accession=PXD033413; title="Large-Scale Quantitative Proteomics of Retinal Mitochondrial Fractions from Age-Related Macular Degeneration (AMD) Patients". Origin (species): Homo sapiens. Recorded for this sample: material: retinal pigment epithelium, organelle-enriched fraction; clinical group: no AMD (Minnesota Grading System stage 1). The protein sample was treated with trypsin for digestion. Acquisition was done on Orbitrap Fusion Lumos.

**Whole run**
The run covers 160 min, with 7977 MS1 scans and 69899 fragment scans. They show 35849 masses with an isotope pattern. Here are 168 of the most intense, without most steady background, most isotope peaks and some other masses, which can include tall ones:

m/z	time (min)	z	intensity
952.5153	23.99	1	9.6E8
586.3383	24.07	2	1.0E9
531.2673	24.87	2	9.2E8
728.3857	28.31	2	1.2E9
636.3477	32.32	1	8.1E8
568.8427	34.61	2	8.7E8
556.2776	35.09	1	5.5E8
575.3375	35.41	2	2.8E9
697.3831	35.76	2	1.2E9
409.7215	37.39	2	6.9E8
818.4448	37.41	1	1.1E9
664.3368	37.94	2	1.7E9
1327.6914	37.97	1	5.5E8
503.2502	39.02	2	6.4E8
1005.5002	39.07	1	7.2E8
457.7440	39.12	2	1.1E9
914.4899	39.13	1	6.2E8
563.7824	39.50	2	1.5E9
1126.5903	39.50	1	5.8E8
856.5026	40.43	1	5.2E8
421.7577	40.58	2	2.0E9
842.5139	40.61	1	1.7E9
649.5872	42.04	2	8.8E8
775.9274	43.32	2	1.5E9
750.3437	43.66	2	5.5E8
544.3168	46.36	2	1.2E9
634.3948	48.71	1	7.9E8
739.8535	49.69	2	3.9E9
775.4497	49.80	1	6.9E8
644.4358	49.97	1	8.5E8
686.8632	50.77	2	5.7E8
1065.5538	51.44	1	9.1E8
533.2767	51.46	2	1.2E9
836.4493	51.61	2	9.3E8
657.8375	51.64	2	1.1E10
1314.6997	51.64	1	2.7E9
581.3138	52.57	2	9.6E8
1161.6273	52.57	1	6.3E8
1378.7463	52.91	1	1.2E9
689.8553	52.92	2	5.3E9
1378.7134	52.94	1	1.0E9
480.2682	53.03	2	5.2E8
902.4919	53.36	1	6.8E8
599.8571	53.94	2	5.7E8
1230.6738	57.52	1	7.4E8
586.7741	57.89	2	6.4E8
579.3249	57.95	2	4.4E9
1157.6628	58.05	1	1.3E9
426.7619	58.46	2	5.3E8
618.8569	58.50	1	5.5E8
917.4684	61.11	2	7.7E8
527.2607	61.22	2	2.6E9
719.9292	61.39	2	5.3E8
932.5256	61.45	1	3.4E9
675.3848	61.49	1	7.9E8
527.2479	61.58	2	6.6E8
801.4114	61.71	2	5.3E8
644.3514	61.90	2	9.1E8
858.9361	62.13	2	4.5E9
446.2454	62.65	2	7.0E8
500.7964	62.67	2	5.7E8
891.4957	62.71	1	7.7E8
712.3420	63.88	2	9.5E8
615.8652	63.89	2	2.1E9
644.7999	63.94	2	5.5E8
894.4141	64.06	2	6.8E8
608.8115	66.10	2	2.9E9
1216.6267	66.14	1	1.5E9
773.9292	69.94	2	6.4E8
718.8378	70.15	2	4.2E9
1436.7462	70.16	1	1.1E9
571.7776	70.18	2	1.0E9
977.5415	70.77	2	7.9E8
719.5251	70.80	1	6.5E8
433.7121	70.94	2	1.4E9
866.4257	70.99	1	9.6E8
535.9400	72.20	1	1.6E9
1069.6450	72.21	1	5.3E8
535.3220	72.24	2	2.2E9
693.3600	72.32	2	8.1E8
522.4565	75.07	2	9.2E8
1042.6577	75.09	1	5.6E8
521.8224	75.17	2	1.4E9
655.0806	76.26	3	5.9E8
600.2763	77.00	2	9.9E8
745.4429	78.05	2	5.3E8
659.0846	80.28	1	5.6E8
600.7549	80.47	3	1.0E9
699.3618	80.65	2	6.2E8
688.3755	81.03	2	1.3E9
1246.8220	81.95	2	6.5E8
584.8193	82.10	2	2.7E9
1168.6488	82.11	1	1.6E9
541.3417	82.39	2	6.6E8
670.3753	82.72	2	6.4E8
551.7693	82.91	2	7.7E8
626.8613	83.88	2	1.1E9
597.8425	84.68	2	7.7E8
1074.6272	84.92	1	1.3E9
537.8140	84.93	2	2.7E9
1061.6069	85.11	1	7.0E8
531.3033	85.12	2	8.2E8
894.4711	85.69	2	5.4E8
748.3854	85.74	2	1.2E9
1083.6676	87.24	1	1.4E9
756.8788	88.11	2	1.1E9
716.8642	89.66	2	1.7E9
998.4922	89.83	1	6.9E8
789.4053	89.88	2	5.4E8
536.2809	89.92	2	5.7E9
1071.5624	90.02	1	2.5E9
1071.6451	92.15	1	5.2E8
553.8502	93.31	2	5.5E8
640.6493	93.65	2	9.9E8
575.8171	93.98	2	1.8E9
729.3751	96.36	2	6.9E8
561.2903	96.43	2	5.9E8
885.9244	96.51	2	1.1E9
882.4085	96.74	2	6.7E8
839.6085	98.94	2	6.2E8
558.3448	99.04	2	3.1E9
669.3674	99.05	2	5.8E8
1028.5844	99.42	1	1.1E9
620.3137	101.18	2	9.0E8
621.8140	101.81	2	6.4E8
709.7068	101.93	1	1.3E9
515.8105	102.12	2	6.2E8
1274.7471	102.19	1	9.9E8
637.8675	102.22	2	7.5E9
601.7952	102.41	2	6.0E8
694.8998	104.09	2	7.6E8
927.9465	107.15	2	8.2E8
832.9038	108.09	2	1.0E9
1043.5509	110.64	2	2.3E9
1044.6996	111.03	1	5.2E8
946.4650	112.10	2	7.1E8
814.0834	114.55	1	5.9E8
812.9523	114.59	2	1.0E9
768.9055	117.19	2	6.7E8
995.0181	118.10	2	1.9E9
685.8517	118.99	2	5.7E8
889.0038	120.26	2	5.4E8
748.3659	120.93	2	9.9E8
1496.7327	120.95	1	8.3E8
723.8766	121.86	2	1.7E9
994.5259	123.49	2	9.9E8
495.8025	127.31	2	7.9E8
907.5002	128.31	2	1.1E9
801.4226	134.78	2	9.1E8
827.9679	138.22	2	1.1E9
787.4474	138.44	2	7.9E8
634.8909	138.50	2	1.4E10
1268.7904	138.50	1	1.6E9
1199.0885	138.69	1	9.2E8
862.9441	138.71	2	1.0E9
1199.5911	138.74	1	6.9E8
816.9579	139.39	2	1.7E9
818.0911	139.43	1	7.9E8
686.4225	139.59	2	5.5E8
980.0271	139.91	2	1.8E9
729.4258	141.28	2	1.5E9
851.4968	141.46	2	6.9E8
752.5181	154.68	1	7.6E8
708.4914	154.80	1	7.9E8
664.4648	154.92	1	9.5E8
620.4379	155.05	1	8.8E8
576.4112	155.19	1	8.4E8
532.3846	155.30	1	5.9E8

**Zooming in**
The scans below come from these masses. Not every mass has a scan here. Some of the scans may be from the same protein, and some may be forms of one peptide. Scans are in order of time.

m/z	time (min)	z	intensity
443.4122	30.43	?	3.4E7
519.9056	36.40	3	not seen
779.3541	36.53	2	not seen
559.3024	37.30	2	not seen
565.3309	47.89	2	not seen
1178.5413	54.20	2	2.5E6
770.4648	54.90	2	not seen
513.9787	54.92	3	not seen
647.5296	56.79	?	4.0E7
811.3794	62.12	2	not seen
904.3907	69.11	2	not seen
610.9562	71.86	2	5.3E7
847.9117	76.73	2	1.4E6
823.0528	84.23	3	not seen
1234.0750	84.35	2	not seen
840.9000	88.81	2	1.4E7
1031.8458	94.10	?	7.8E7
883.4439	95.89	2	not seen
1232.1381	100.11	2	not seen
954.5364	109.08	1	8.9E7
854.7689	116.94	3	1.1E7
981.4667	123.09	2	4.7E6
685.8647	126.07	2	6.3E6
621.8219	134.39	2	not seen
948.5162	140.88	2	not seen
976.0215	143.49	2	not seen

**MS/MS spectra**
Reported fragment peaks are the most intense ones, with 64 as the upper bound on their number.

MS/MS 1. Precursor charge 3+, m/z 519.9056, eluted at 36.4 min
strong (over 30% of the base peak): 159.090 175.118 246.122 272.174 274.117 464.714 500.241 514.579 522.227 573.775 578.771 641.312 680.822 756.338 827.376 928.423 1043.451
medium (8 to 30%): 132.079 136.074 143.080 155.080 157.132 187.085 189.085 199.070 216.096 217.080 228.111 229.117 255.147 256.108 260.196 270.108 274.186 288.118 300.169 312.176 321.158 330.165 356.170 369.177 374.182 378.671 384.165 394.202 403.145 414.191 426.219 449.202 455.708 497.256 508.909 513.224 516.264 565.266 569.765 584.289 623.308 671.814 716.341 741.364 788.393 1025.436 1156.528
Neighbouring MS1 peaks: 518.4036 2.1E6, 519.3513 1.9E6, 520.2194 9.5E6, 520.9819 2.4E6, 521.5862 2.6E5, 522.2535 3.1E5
Peak annotations:
- y1, 175.118
- y2, 312.176
- y3, 426.219
- y4, 497.256
- y5, 584.289
- y6, 641.312
- y6++, 321.158
- y7, 756.338
- y7++, 378.671
- y8, 827.376
- y8++, 414.191
- y9, 928.423
- y9++, 464.714
- y10, 1043.451
- y10++, 522.227
- y11, 1156.528
- y11++, 578.771
- y12++, 671.814
- b3, 216.096
- y6-H2O, 623.308
- y9-H2O++, 455.708
- y10-H2O, 1025.436
- y10-H2O++, 513.224
- y11-H2O++, 569.765
- b4-H2O, 384.165
- internal-DT-CO, 189.085
- internal-DT-H2O, 199.070
- internal-DT, 217.080
- internal-ID, 229.117
- internal-SW-CO, 246.122
- internal-SW-H2O, 256.108
- internal-DTA-H2O, 270.108
- internal-WI-CO, 272.174
- internal-SW, 274.117
- internal-DTA, 288.118
- internal-WI, 300.169
- internal-IDT, 330.165
- internal-DTAD, 403.145
- W immonium, 159.090
Putative IDs:
  GASWIDTADGSANHR - confident
Protein: Inactive C-alpha-formylglycine-generating enzyme 2 (SUMF2, Q8NBJ7)

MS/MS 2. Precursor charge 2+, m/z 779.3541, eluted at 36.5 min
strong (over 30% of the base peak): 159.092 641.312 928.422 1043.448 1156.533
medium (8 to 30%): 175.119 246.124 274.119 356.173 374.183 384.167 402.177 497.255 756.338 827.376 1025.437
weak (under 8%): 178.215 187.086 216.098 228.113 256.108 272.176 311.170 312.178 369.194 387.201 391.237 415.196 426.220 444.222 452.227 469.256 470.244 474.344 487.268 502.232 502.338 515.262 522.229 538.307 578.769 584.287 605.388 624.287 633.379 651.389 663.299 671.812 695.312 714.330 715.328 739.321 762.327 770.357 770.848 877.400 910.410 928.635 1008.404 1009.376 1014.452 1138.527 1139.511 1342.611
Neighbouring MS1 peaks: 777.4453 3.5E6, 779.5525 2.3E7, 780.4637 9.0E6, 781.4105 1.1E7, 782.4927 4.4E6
The same neutral mass as scan 1, in a different charge state and at about the same time. Recurring here: scan 1's y7, y8, y9, y10, y10++, y11, y11++ and y12++.
Peak annotations:
- y1, 175.119
- y2, 312.178
- y3, 426.220
- y4, 497.255
- y5, 584.287
- y6, 641.312
- y7, 756.338
- y8, 827.376
- y9, 928.422
- y10, 1043.448
- y10++, 522.229
- y11, 1156.533
- y11++, 578.769
- y12, 1342.611
- y12++, 671.812
- y13++, 715.328
- b3, 216.098
- b4, 402.177
- b5, 515.262
- y6-NH3, 624.287
- y9-H2O, 910.410
- y10-H2O, 1025.437
- y11-H2O, 1138.527
- y11-NH3, 1139.511
- y12-NH3++, 663.299
- b4-H2O, 384.167
- a4, 374.183
- a5, 487.268
- parent-H2O++, 770.357
- parent-NH3++, 770.848
- internal-SW-CO, 246.124
- internal-SW-H2O, 256.108
- internal-SW, 274.119
- internal-SWI-H2O, 369.194
- internal-SWI, 387.201
- internal-WID, 415.196
- internal-SWID, 502.232
- W immonium, 159.092
Putative IDs:
  GASWIDTADGSANHR - confident
Protein: Inactive C-alpha-formylglycine-generating enzyme 2 (SUMF2, Q8NBJ7)

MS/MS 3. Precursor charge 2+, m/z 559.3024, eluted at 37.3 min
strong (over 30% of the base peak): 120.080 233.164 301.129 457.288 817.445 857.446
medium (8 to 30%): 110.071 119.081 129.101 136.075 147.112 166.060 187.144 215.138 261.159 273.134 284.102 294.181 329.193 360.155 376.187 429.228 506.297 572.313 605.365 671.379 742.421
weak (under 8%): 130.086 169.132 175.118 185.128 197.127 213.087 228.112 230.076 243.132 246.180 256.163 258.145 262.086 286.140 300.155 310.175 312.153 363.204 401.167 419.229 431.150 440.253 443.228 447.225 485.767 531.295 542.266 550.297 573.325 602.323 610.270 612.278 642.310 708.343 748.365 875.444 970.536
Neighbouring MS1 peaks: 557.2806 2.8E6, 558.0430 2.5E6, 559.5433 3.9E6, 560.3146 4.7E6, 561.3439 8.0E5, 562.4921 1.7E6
Peak annotations:
- y1, 147.112
- y4, 457.288
- y5, 572.313
- y6, 671.379
- y7, 742.421
- y8, 857.446
- y8++, 429.228
- y9, 970.536
- y9++, 485.767
- b2, 261.159
- b3, 376.187
- b4, 447.225
- y1-H2O, 129.101
- y1-NH3, 130.086
- y7-NH3++, 363.204
- a2, 233.164
- a4, 419.229
- parent-H2O++, 550.297
- internal-DP, 213.087
- internal-DAV, 286.140
- internal-LDA, 300.155
- internal-VDP, 312.153
- internal-DAVD, 401.167
- F immonium, 120.080
Putative IDs:
  FLDAVDPGRK - confident
Protein: Spectrin alpha chain, erythrocytic 1 (SPTA1, P02549)

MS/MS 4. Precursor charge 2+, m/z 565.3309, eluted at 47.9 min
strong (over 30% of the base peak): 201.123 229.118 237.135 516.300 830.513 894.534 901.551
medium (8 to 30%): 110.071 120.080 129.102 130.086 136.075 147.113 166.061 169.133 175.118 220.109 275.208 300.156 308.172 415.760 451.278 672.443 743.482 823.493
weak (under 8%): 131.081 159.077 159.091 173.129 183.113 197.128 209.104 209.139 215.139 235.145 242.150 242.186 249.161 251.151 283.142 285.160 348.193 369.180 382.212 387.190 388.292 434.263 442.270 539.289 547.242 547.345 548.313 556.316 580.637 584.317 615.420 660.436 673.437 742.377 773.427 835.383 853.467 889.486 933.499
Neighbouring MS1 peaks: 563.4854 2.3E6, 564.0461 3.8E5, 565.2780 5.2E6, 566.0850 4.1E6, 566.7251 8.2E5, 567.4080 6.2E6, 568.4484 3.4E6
Peak annotations:
- y1, 147.113
- y2, 275.208
- y3, 388.292
- y5, 615.420
- y6, 672.443
- y7, 743.482
- y8, 830.513
- y8++, 415.760
- y9, 901.551
- y9++, 451.278
- b2, 229.118
- b3, 300.156
- b4, 387.190
- b8, 742.377
- y1-H2O, 129.102
- y1-NH3, 130.086
- y9-H2O++, 442.270
- b4-H2O, 369.180
- a2, 201.123
- internal-AS-CO, 131.081
- internal-AS, 159.077
- internal-LK, 242.186
Putative IDs:
  DLASAGNLLKK - confident
Protein: Spectrin alpha chain, erythrocytic 1 (SPTA1, P02549)

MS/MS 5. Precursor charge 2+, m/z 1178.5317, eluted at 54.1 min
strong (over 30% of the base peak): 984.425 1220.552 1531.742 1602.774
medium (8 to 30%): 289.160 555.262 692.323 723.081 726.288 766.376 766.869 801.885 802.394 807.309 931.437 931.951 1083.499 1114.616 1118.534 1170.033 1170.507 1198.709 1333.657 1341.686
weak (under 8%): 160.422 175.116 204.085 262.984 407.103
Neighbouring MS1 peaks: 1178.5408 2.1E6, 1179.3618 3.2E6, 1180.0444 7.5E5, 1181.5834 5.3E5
Peak annotations:
- y1, 175.116
- y2, 289.160
- y4, 555.262
- y5, 692.323
- y7, 984.425
- y8, 1083.499
- y9, 1220.552
- y10, 1333.657
- y12, 1531.742
- y12++, 766.376
- y13, 1602.774
- y13++, 801.885
- y15++, 931.437
- b7-H2O, 807.309
- parent-NH3++, 1170.033
- internal-MDC[Carbamidomethyl], 407.103
- y13++ isotope, 802.394
Putative IDs:
  FTMDC[Carbamidomethyl]VAPTIHVYEHHENR - confident
Protein: ER membrane protein complex subunit 8 (EMC8, O43402)

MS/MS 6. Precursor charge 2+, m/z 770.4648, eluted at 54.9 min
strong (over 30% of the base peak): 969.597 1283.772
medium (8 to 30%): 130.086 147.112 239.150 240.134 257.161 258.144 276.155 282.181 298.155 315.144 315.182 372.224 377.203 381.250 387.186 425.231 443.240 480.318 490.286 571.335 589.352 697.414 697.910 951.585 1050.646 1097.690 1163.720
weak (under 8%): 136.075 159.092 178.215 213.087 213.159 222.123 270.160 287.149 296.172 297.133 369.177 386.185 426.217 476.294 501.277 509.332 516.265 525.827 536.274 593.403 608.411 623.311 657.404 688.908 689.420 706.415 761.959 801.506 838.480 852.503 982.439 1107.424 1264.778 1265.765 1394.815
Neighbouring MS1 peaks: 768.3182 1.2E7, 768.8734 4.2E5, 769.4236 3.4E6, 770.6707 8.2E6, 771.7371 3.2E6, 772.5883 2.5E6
Peak annotations:
- y1, 147.112
- y2, 276.155
- y3, 377.203
- y4, 490.286
- y5, 589.352
- y7, 801.506
- y9, 969.597
- y10, 1097.690
- y11, 1283.772
- y12++, 706.415
- b2, 257.161
- b3, 443.240
- b4, 571.335
- b7, 852.503
- b8, 951.585
- b8++, 476.294
- b9, 1050.646
- b9++, 525.827
- b10, 1163.720
- b11, 1264.778
- b12++, 697.414
- y1-NH3, 130.086
- y2-H2O, 258.144
- y11-H2O, 1265.765
- y12-NH3, 1394.815
- y12-NH3++, 697.910
- b2-H2O, 239.150
- b2-NH3, 240.134
- b3-H2O, 425.231
- b3-NH3, 426.217
- parent-NH3++, 761.959
- internal-LV, 213.159
- internal-PAL, 282.181
- internal-QW-CO, 287.149
- internal-QW, 315.144
- internal-WK, 315.182
- internal-PALV, 381.250
- internal-PALVV, 480.318
- internal-PALVVL, 593.403
- W immonium, 159.092
Putative IDs:
  KQWKPALVVLTEK - confident
Protein: Beta-1-syntrophin (SNTB1, Q13884)

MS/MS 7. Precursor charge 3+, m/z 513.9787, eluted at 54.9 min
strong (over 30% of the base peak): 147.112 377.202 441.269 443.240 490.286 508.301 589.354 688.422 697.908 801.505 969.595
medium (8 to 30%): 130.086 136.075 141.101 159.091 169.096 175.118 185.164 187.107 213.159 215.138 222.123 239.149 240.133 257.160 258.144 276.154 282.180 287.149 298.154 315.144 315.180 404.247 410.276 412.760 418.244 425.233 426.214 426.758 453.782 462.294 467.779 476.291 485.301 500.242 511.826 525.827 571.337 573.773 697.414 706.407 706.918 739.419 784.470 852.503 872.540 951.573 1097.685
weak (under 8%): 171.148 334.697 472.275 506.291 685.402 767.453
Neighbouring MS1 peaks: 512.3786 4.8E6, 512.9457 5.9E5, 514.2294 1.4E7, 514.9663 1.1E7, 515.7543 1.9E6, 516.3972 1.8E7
Same neutral mass as scan 6, in a different charge state and at about the same time. The peaks in common include that scan's y1, y2, y3, y4, y5, y7, y9 and y10.
Peak annotations:
- y1, 147.112
- y2, 276.154
- y3, 377.202
- y4, 490.286
- y5, 589.354
- y6, 688.422
- y7, 801.505
- y8, 872.540
- y9, 969.595
- y9++, 485.301
- y10, 1097.685
- b2, 257.160
- b3, 443.240
- b3++, 222.123
- b4, 571.337
- b5++, 334.697
- b6, 739.419
- b7, 852.503
- b7++, 426.758
- b8, 951.573
- b8++, 476.291
- b9++, 525.827
- b12++, 697.414
- y1-NH3, 130.086
- y2-H2O, 258.144
- y4-H2O, 472.275
- y12-NH3++, 697.908
- b2-H2O, 239.149
- b2-NH3, 240.133
- b3-H2O, 425.233
- b3-NH3, 426.214
- b7-NH3++, 418.244
- b8-NH3++, 467.779
- parent-NH3+++, 508.301
- internal-PA-CO, 141.101
- internal-PA, 169.096
- internal-LV-CO, 185.164
- internal-LV, 213.159
- internal-LT, 215.138
- internal-PAL, 282.180
- internal-QW-CO, 287.149
- internal-QW, 315.144
- internal-WK, 315.180
- internal-KPAL, 410.276
- W immonium, 159.091
Putative IDs:
  KQWKPALVVLTEK - confident
Protein: Beta-1-syntrophin (SNTB1, Q13884)

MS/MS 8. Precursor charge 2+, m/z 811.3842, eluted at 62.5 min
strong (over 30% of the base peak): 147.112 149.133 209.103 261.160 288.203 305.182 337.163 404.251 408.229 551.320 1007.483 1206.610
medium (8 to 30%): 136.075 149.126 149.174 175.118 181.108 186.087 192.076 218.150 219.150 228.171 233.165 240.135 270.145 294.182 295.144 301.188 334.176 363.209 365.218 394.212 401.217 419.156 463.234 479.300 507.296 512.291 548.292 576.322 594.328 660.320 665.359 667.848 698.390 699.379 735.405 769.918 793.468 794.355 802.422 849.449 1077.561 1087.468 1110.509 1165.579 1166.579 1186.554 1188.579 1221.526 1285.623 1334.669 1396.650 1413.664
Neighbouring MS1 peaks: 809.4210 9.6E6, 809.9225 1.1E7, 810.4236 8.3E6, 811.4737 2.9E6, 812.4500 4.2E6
Peak annotations:
- y1, 147.112
- y2, 218.150
- y3, 365.218
- y4, 512.291
- y9, 1087.468
- y10, 1186.554
- y11, 1285.623
- y12, 1413.664
- b2, 209.103
- b3, 337.163
- y12-NH3, 1396.650
- a2, 181.108
- Y immonium, 136.075
Putative IDs:
  AHQVVED[Dehydrated]GYEFFAK - possible
  AHQVVE[Dehydrated]DGYEFFAK - unlikely
  AHQVVEDGYE[Dehydrated]FFAK - unlikely
The peaks do not settle the modification site.
Protein: Serine/threonine-protein phosphatase PP1-alpha catalytic subunit (PPP1CA, P62136) (or a close relative)

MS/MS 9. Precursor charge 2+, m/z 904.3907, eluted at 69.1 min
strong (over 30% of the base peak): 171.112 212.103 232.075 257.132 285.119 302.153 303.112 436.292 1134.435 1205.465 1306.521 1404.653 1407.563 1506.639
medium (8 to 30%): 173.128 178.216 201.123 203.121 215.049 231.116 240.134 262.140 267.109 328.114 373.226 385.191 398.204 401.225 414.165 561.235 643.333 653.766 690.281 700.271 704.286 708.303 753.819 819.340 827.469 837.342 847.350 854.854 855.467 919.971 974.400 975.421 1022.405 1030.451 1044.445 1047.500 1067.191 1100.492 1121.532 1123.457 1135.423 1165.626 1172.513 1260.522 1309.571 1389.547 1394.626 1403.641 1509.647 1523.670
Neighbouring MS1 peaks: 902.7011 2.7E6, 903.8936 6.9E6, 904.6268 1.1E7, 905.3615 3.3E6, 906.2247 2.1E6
Peak annotations:
- y2, 285.119
- y3, 414.165
- y4, 561.235
- y5, 708.303
- y6, 837.342
- y7, 974.400
- y8, 1134.435
- y9, 1205.465
- y10, 1306.521
- y10++, 653.766
- y11, 1407.563
- y11++, 704.286
- y12, 1506.639
- y12++, 753.819
- y13++, 819.340
- y14++, 854.854
- b2, 171.112
- b3, 302.153
- b4, 401.225
- b10, 1100.492
- b12, 1394.626
- b13, 1523.670
- y2-H2O, 267.109
- y5-H2O, 690.281
- y11-H2O, 1389.547
- a4, 373.226
- internal-VT-CO, 173.128
- internal-VT, 201.123
- internal-MV-CO, 203.121
- internal-MV, 231.116
- internal-AC[Carbamidomethyl], 232.075
Putative IDs:
  VAMVTTAC[Carbamidomethyl]HEFFEHE - confident
Protein: Protein S100-B (S100B, P04271)

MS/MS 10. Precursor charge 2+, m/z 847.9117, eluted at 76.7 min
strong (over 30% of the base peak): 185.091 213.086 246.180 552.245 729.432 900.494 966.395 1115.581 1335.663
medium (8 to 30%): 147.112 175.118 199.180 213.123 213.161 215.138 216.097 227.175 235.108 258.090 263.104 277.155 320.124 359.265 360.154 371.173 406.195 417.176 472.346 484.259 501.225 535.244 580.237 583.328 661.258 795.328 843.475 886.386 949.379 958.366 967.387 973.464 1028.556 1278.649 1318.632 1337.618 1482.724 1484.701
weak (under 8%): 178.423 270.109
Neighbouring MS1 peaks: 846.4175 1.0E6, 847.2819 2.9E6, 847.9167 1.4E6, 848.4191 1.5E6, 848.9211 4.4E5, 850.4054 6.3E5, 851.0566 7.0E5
Peak annotations:
- y1, 147.112
- y2, 246.180
- y3, 359.265
- y4, 472.346
- y6, 729.432
- y7, 843.475
- y8, 900.494
- y9, 1028.556
- y10, 1115.581
- y11, 1278.649
- y12, 1335.663
- y13, 1482.724
- b2, 213.086
- b3, 360.154
- b4, 417.176
- b5, 580.237
- b7, 795.328
- b9, 966.395
- y12-NH3, 1318.632
- b9-NH3, 949.379
- a2, 185.091
- a5, 552.245
- internal-IL-CO, 199.180
- internal-LV, 213.161
- internal-SQ, 216.097
- internal-IL, 227.175
- internal-DF-CO, 235.108
- internal-PC[Carbamidomethyl], 258.090
- internal-DF, 263.104
- internal-DFG, 320.124
- internal-PC[Carbamidomethyl]I, 371.173
- internal-PC[Carbamidomethyl]IL, 484.259
- internal-PC[Carbamidomethyl]ILV, 583.328
Putative IDs:
  PDFGYSQGNPC[Carbamidomethyl]ILVK - confident
Protein: Sodium/potassium-transporting ATPase subunit beta-3 (ATP1B3, P54709)

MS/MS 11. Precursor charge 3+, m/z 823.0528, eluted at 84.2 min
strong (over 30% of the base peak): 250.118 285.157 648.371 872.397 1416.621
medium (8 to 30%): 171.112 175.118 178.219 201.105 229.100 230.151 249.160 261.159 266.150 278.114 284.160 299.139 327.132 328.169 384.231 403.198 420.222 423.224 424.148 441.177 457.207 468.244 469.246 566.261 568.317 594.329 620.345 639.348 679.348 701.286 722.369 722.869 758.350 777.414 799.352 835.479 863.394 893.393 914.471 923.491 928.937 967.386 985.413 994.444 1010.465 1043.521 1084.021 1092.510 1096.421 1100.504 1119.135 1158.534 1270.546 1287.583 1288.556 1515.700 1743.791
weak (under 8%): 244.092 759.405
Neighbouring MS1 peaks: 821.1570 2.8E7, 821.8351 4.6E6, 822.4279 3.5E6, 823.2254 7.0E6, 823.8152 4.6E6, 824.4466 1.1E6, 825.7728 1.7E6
Peak annotations:
- y3, 423.224
- y5, 648.371
- y6, 777.414
- y7, 914.471
- y8, 1043.521
- y9, 1158.534
- y10, 1287.583
- y11, 1416.621
- y12, 1515.700
- y12++, 758.350
- y14, 1743.791
- y14++, 872.397
- y15++, 928.937
- y16++, 1010.465
- b2, 171.112
- b3, 285.157
- y6-H2O, 759.405
- y10-NH3, 1270.546
- y14-H2O++, 863.394
- internal-PM-CO, 201.105
- internal-PM, 229.100
- internal-NY-CO, 250.118
- internal-NY, 278.114
- internal-YY-CO, 299.139
- internal-YY, 327.132
- internal-PMV, 328.169
- internal-NYY, 441.177
- internal-PMVE, 457.207
Putative IDs:
  GLNYYLPMVEEDEHEPKFEK - confident
Protein: Spectrin alpha chain, erythrocytic 1 (SPTA1, P02549)

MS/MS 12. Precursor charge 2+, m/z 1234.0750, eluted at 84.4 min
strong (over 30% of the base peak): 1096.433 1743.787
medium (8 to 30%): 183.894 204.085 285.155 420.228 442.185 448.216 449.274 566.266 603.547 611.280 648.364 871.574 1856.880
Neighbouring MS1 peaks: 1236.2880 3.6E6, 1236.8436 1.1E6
The same neutral mass as scan 11, at another charge and at about the same time. The peaks in common include that scan's b3, y5 and y14.
Peak annotations:
- y5, 648.364
- y14, 1743.787
- y15, 1856.880
- b3, 285.155
- b4, 448.216
- b5, 611.280
Putative IDs:
  GLNYYLPMVEEDEHEPKFEK - probable
Protein: Spectrin alpha chain, erythrocytic 1 (SPTA1, P02549)

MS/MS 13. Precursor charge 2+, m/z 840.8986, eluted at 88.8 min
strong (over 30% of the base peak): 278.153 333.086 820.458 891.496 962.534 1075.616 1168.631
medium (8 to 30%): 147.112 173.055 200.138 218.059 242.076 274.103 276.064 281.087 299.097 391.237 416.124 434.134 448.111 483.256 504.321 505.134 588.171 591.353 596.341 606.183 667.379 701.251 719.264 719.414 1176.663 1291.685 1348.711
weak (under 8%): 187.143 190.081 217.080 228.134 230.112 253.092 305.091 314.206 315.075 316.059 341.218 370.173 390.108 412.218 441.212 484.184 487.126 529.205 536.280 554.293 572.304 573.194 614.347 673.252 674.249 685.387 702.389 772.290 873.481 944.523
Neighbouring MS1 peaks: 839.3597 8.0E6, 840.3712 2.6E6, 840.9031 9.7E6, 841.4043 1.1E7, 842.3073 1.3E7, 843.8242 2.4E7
Peak annotations:
- y1, 147.112
- y2, 278.153
- y3, 391.237
- y4, 504.321
- y5, 591.353
- y6, 719.414
- y7, 820.458
- y8, 891.496
- y9, 962.534
- y10, 1075.616
- y11, 1176.663
- y12, 1291.685
- y13, 1348.711
- b2, 173.055
- b3, 333.086
- b4, 390.108
- b5, 505.134
- b6, 606.183
- b7, 719.264
- y6-NH3, 702.389
- y8-H2O, 873.481
- y9-H2O, 944.523
- b3-H2O, 315.075
- b5-H2O, 487.126
- b6-H2O, 588.171
- b7-H2O, 701.251
- b8-H2O, 772.290
- a3, 305.091
- internal-DT, 217.080
- internal-C[Carbamidomethyl]G, 218.059
- internal-TQ, 230.112
- internal-GDT, 274.103
- internal-DC[Carbamidomethyl], 276.064
- internal-SLL, 314.206
- internal-C[Carbamidomethyl]GDT, 434.134
- internal-DC[Carbamidomethyl]GD, 448.111
Putative IDs:
  GDC[Carbamidomethyl]GDTLAATQSLLMK - confident
Protein: Spectrin alpha chain, erythrocytic 1 (SPTA1, P02549)

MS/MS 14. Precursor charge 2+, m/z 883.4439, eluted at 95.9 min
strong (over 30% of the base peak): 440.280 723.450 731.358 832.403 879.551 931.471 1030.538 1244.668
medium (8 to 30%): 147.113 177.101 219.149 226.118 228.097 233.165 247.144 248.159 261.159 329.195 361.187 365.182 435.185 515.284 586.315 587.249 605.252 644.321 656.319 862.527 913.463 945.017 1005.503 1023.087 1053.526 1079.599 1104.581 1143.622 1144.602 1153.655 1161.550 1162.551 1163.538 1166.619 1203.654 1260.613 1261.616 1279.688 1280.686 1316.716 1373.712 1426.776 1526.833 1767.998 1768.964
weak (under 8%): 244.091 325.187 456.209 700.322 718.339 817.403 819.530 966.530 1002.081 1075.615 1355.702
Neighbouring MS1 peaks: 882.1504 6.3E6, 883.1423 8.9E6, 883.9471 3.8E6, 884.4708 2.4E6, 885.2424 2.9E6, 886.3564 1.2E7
Peak annotations:
- y1, 147.113
- y2, 248.159
- y5, 515.284
- y6, 644.321
- y7, 731.358
- y8, 832.403
- y9, 931.471
- y10, 1030.538
- y11, 1143.622
- y12, 1244.668
- y13, 1373.712
- y9-H2O, 913.463
- y13-H2O, 1355.702
- b3-H2O, 228.097
- b6-H2O, 605.252
- b7-H2O, 718.339
- b8-H2O, 817.403
- internal-TGFE, 435.185
Putative IDs:
  STGFETLVVTSED[Dehydrated]GITK - likely
Protein: Enoyl-CoA delta isomerase 2 (ECI2, O75521), if the peptide is right

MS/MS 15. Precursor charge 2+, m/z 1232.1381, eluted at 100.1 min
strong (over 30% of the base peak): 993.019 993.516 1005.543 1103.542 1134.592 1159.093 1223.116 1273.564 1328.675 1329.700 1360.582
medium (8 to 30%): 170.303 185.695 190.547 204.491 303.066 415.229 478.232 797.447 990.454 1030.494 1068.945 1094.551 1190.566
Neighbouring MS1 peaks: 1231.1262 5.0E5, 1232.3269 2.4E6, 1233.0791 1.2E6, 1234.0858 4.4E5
Peak annotations:
- y4, 478.232
- y12, 1328.675
- b7, 797.447
- b9, 1005.543
- b10, 1134.592
- b18++, 993.019
- y9-NH3, 1030.494
- parent-NH3++, 1223.116
- b18++ isotope, 993.516
Putative IDs:
  RLEGELVAHEPAIQNVLDMAEK as its M+1 isotope - possible
Protein: Spectrin alpha chain, erythrocytic 1 (SPTA1, P02549), if the peptide is right

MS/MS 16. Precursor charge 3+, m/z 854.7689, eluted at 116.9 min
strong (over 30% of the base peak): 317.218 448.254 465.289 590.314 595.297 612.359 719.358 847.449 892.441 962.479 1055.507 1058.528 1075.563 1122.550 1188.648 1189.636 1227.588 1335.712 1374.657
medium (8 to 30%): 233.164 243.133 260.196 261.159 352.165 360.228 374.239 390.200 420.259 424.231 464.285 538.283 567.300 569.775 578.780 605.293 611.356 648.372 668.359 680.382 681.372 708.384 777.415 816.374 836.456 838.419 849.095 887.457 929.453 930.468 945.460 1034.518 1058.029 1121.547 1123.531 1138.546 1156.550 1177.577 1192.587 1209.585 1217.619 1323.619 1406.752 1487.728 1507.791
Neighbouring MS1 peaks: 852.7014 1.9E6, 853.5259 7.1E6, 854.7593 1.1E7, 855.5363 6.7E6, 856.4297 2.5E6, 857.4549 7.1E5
Peak annotations:
- y2, 260.196
- y3, 374.239
- y5, 590.314
- y6, 719.358
- y7, 847.449
- y7++, 424.231
- y8, 962.479
- y9, 1075.563
- y9++, 538.283
- y10, 1188.648
- y11, 1335.712
- y11++, 668.359
- y12, 1406.752
- y13, 1507.791
- y18++, 1058.029
- b4, 448.254
- b6, 648.372
- b7, 777.415
- b8, 892.441
- b9, 1055.507
- b10, 1156.550
- b10++, 578.780
- b11, 1227.588
- b12, 1374.657
- b13, 1487.728
- y8-NH3, 945.460
- y9-NH3, 1058.528
- b10-H2O, 1138.546
- b10-H2O++, 569.775
- b11-H2O, 1209.585
- b11-H2O++, 605.293
- a4, 420.259
- parent-NH3+++, 849.095
- internal-FL-CO, 233.164
- internal-LE, 243.133
- internal-FL, 261.159
Putative IDs:
  KGYVSLEDYTAFLIDKESENIK - confident
Protein: Spectrin alpha chain, erythrocytic 1 (SPTA1, P02549)

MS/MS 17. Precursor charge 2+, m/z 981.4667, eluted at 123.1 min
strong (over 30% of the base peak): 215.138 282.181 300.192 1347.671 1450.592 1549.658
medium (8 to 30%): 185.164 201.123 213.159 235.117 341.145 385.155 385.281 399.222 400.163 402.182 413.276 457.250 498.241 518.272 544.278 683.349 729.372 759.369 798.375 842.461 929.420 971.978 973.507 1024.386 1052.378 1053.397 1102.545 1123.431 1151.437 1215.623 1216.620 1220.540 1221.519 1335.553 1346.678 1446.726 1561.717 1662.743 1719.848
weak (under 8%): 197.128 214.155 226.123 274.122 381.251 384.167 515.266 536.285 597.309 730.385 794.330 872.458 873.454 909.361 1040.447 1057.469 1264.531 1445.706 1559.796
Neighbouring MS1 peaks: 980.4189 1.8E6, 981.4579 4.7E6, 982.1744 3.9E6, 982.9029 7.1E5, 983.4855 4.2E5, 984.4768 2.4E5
Peak annotations:
- y2, 215.138
- y4, 399.222
- y5, 536.285
- y6, 683.349
- y7, 798.375
- y8, 929.420
- y9, 1057.469
- y10, 1220.540
- y11, 1335.553
- y12, 1450.592
- y13, 1549.658
- y14, 1662.743
- b2, 201.123
- b3, 300.192
- b4, 413.276
- y2-H2O, 197.128
- y5-H2O, 518.272
- y9-NH3, 1040.447
- b3-H2O, 282.181
- a4, 385.281
- internal-VL-CO, 185.164
- internal-VL, 213.159
- internal-HP, 235.117
- internal-DFH, 400.163
Putative IDs:
  LSVLVDDYQMDFHPSPV - confident
Protein: Mitofusin-2 (MFN2, O95140)

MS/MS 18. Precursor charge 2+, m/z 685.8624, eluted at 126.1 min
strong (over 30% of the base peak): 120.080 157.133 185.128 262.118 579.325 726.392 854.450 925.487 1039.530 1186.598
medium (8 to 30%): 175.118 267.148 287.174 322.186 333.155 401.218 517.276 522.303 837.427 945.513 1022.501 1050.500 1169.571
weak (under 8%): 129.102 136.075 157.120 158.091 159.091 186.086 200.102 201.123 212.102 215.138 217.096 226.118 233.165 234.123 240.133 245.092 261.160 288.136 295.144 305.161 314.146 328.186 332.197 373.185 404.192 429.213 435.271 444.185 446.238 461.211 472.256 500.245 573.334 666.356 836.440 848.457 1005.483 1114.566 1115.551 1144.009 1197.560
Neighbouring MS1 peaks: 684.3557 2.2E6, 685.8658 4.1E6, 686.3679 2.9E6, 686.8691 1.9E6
Peak annotations:
- y1, 175.118
- y2, 322.186
- y3, 435.271
- y4, 522.303
- y5, 579.325
- y6, 726.392
- y7, 854.450
- y8, 925.487
- y9, 1039.530
- y10, 1186.598
- b2, 185.128
- b3, 332.197
- b4, 446.238
- b5, 517.276
- y1-NH3, 158.091
- y2-NH3, 305.161
- y7-H2O, 836.440
- y7-NH3, 837.427
- y9-NH3, 1022.501
- y10-NH3, 1169.571
- b4-NH3, 429.213
- b5-NH3, 500.245
- a2, 157.133
- internal-NA, 186.086
- internal-AQ, 200.102
- internal-SI, 201.123
- internal-LF-CO, 233.165
- internal-FN-CO, 234.123
- internal-LF, 261.160
- internal-FN, 262.118
- internal-NAQ, 314.146
- internal-FNA, 333.155
- internal-AQFG, 404.192
- internal-FNAQ, 461.211
- F immonium, 120.080
Putative IDs:
  ALFNAQFGSIFR - confident
Protein: 5'-nucleotidase domain-containing protein 2 (NT5DC2, Q9H857)

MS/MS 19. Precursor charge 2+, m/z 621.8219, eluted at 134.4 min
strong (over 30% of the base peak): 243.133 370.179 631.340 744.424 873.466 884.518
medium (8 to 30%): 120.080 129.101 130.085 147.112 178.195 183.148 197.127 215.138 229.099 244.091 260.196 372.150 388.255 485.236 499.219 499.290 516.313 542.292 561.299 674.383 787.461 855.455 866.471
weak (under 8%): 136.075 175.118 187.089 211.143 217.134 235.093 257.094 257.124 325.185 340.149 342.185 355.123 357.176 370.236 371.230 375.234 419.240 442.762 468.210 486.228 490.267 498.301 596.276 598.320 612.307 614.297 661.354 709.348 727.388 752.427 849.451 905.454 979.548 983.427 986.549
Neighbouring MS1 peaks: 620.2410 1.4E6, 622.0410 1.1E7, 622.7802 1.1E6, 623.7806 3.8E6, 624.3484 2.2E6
Peak annotations:
- y1, 147.112
- y2, 260.196
- y3, 388.255
- y4, 516.313
- y5, 631.340
- y6, 744.424
- y7, 873.466
- y8, 986.549
- b2, 257.094
- b3, 370.179
- b4, 499.219
- b5, 612.307
- y1-H2O, 129.101
- y1-NH3, 130.085
- y3-NH3, 371.230
- y4-H2O, 498.301
- y4-NH3, 499.290
- y7-H2O, 855.455
- a2, 229.099
- a3, 342.185
- internal-LE-CO, 215.138
- internal-LE, 243.133
- internal-DQ, 244.091
- internal-QQ, 257.124
- internal-LDQ, 357.176
- internal-DQQ, 372.150
- internal-LDQQ, 485.236
Putative IDs:
  C[Pyro-carbamidomethyl]LLELDQQIK - likely
Protein: Spectrin alpha chain, erythrocytic 1 (SPTA1, P02549), if the peptide is right

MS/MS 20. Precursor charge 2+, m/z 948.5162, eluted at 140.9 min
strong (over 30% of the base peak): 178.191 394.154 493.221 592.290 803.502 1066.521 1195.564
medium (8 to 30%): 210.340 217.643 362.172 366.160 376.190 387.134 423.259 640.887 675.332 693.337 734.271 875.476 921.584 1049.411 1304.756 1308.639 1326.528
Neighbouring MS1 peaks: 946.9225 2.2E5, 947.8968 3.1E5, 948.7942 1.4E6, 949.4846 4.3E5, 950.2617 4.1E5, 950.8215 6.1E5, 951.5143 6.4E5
Peak annotations:
- y3, 423.259
- y7, 803.502
- y12, 1304.756
- b3, 394.154
- b4, 493.221
- b5, 592.290
- b6, 693.337
- b6-H2O, 675.332
- a3, 366.160
Putative IDs:
  C[Pyro-carbamidomethyl]LHVVTEAVTPLGIYLK - possible
Protein: N-terminal kinase-like protein (SCYL1, Q96KG9), if the peptide is right

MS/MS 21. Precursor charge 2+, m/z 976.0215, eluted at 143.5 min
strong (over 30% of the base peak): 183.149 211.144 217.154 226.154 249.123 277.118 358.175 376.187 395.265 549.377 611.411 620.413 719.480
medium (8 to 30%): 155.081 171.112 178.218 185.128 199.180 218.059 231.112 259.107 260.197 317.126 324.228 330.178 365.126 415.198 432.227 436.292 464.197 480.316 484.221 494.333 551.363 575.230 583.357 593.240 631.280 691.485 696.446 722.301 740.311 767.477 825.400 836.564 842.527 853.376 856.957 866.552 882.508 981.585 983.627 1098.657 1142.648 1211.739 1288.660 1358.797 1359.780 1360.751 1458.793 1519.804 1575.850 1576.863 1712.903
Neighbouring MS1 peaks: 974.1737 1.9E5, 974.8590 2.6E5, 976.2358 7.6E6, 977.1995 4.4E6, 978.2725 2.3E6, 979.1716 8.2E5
Peak annotations:
- y2, 217.154
- y6, 611.411
- y8, 836.564
- y9, 983.627
- y10, 1098.657
- y11, 1211.739
- y12, 1358.797
- y14, 1575.850
- b2, 277.118
- b3, 376.187
- b5, 593.240
- b6, 740.311
- b7, 853.376
- b2-H2O, 259.107
- b3-H2O, 358.175
- b4-H2O, 415.198
- b5-H2O, 575.230
- b6-H2O, 722.301
- a2, 249.123
- a7, 825.400
- internal-VGC[Carbamidomethyl], 317.126
- internal-PLI, 324.228
- internal-GC[Carbamidomethyl]F, 365.126
- internal-PLIA, 395.265
- internal-PKPL, 436.292
- internal-FVGC[Carbamidomethyl], 464.197
- internal-PLIAV, 494.333
- internal-PKPLI, 549.377
- internal-PKPLIA, 620.413
- y14 isotope, 1576.863
Putative IDs:
  EFVGC[Carbamidomethyl]FIDFPKPLIAVV - confident
Protein: Enoyl-CoA delta isomerase 2 (ECI2, O75521)

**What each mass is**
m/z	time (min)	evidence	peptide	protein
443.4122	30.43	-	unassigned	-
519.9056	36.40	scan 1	GASWIDTADGSANHR	SUMF2
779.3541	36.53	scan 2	GASWIDTADGSANHR	SUMF2
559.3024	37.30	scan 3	FLDAVDPGRK	SPTA1
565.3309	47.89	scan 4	DLASAGNLLKK	SPTA1
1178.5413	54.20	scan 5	FTMDC[Carbamidomethyl]VAPTIHVYEHHENR	EMC8
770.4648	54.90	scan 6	KQWKPALVVLTEK	SNTB1
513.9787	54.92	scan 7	KQWKPALVVLTEK	SNTB1
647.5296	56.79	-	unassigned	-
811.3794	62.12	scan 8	AHQVVED[Dehydrated]GYEFFAK (site uncertain)	PPP1CA (or a close relative)
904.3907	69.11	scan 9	VAMVTTAC[Carbamidomethyl]HEFFEHE	S100B
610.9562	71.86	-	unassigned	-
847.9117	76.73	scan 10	PDFGYSQGNPC[Carbamidomethyl]ILVK	ATP1B3
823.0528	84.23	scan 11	GLNYYLPMVEEDEHEPKFEK	SPTA1
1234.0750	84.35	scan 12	GLNYYLPMVEEDEHEPKFEK	SPTA1
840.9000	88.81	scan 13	GDC[Carbamidomethyl]GDTLAATQSLLMK	SPTA1
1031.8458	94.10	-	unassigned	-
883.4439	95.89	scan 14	STGFETLVVTSED[Dehydrated]GITK (uncertain)	ECI2, if the peptide is right
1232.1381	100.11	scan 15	RLEGELVAHEPAIQNVLDMAEK as its M+1 isotope (uncertain)	SPTA1, if the peptide is right
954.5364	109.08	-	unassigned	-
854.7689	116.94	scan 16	KGYVSLEDYTAFLIDKESENIK	SPTA1
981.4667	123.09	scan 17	LSVLVDDYQMDFHPSPV	MFN2
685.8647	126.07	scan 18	ALFNAQFGSIFR	NT5DC2
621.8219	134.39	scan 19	C[Pyro-carbamidomethyl]LLELDQQIK (uncertain)	SPTA1, if the peptide is right
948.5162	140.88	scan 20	C[Pyro-carbamidomethyl]LHVVTEAVTPLGIYLK (only a guess)	SCYL1, if the peptide is right
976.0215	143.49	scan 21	EFVGC[Carbamidomethyl]FIDFPKPLIAVV	ECI2

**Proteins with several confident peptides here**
- Scans 3, 4, 11, 12, 13 and 16: 5 peptides of Spectrin alpha chain, erythrocytic 1 (SPTA1, P02549). These scans cover residues 1638-1648, 1845-1860 and 2302-2352 of its 2419 residues. Scans 15 and 19 may belong here too.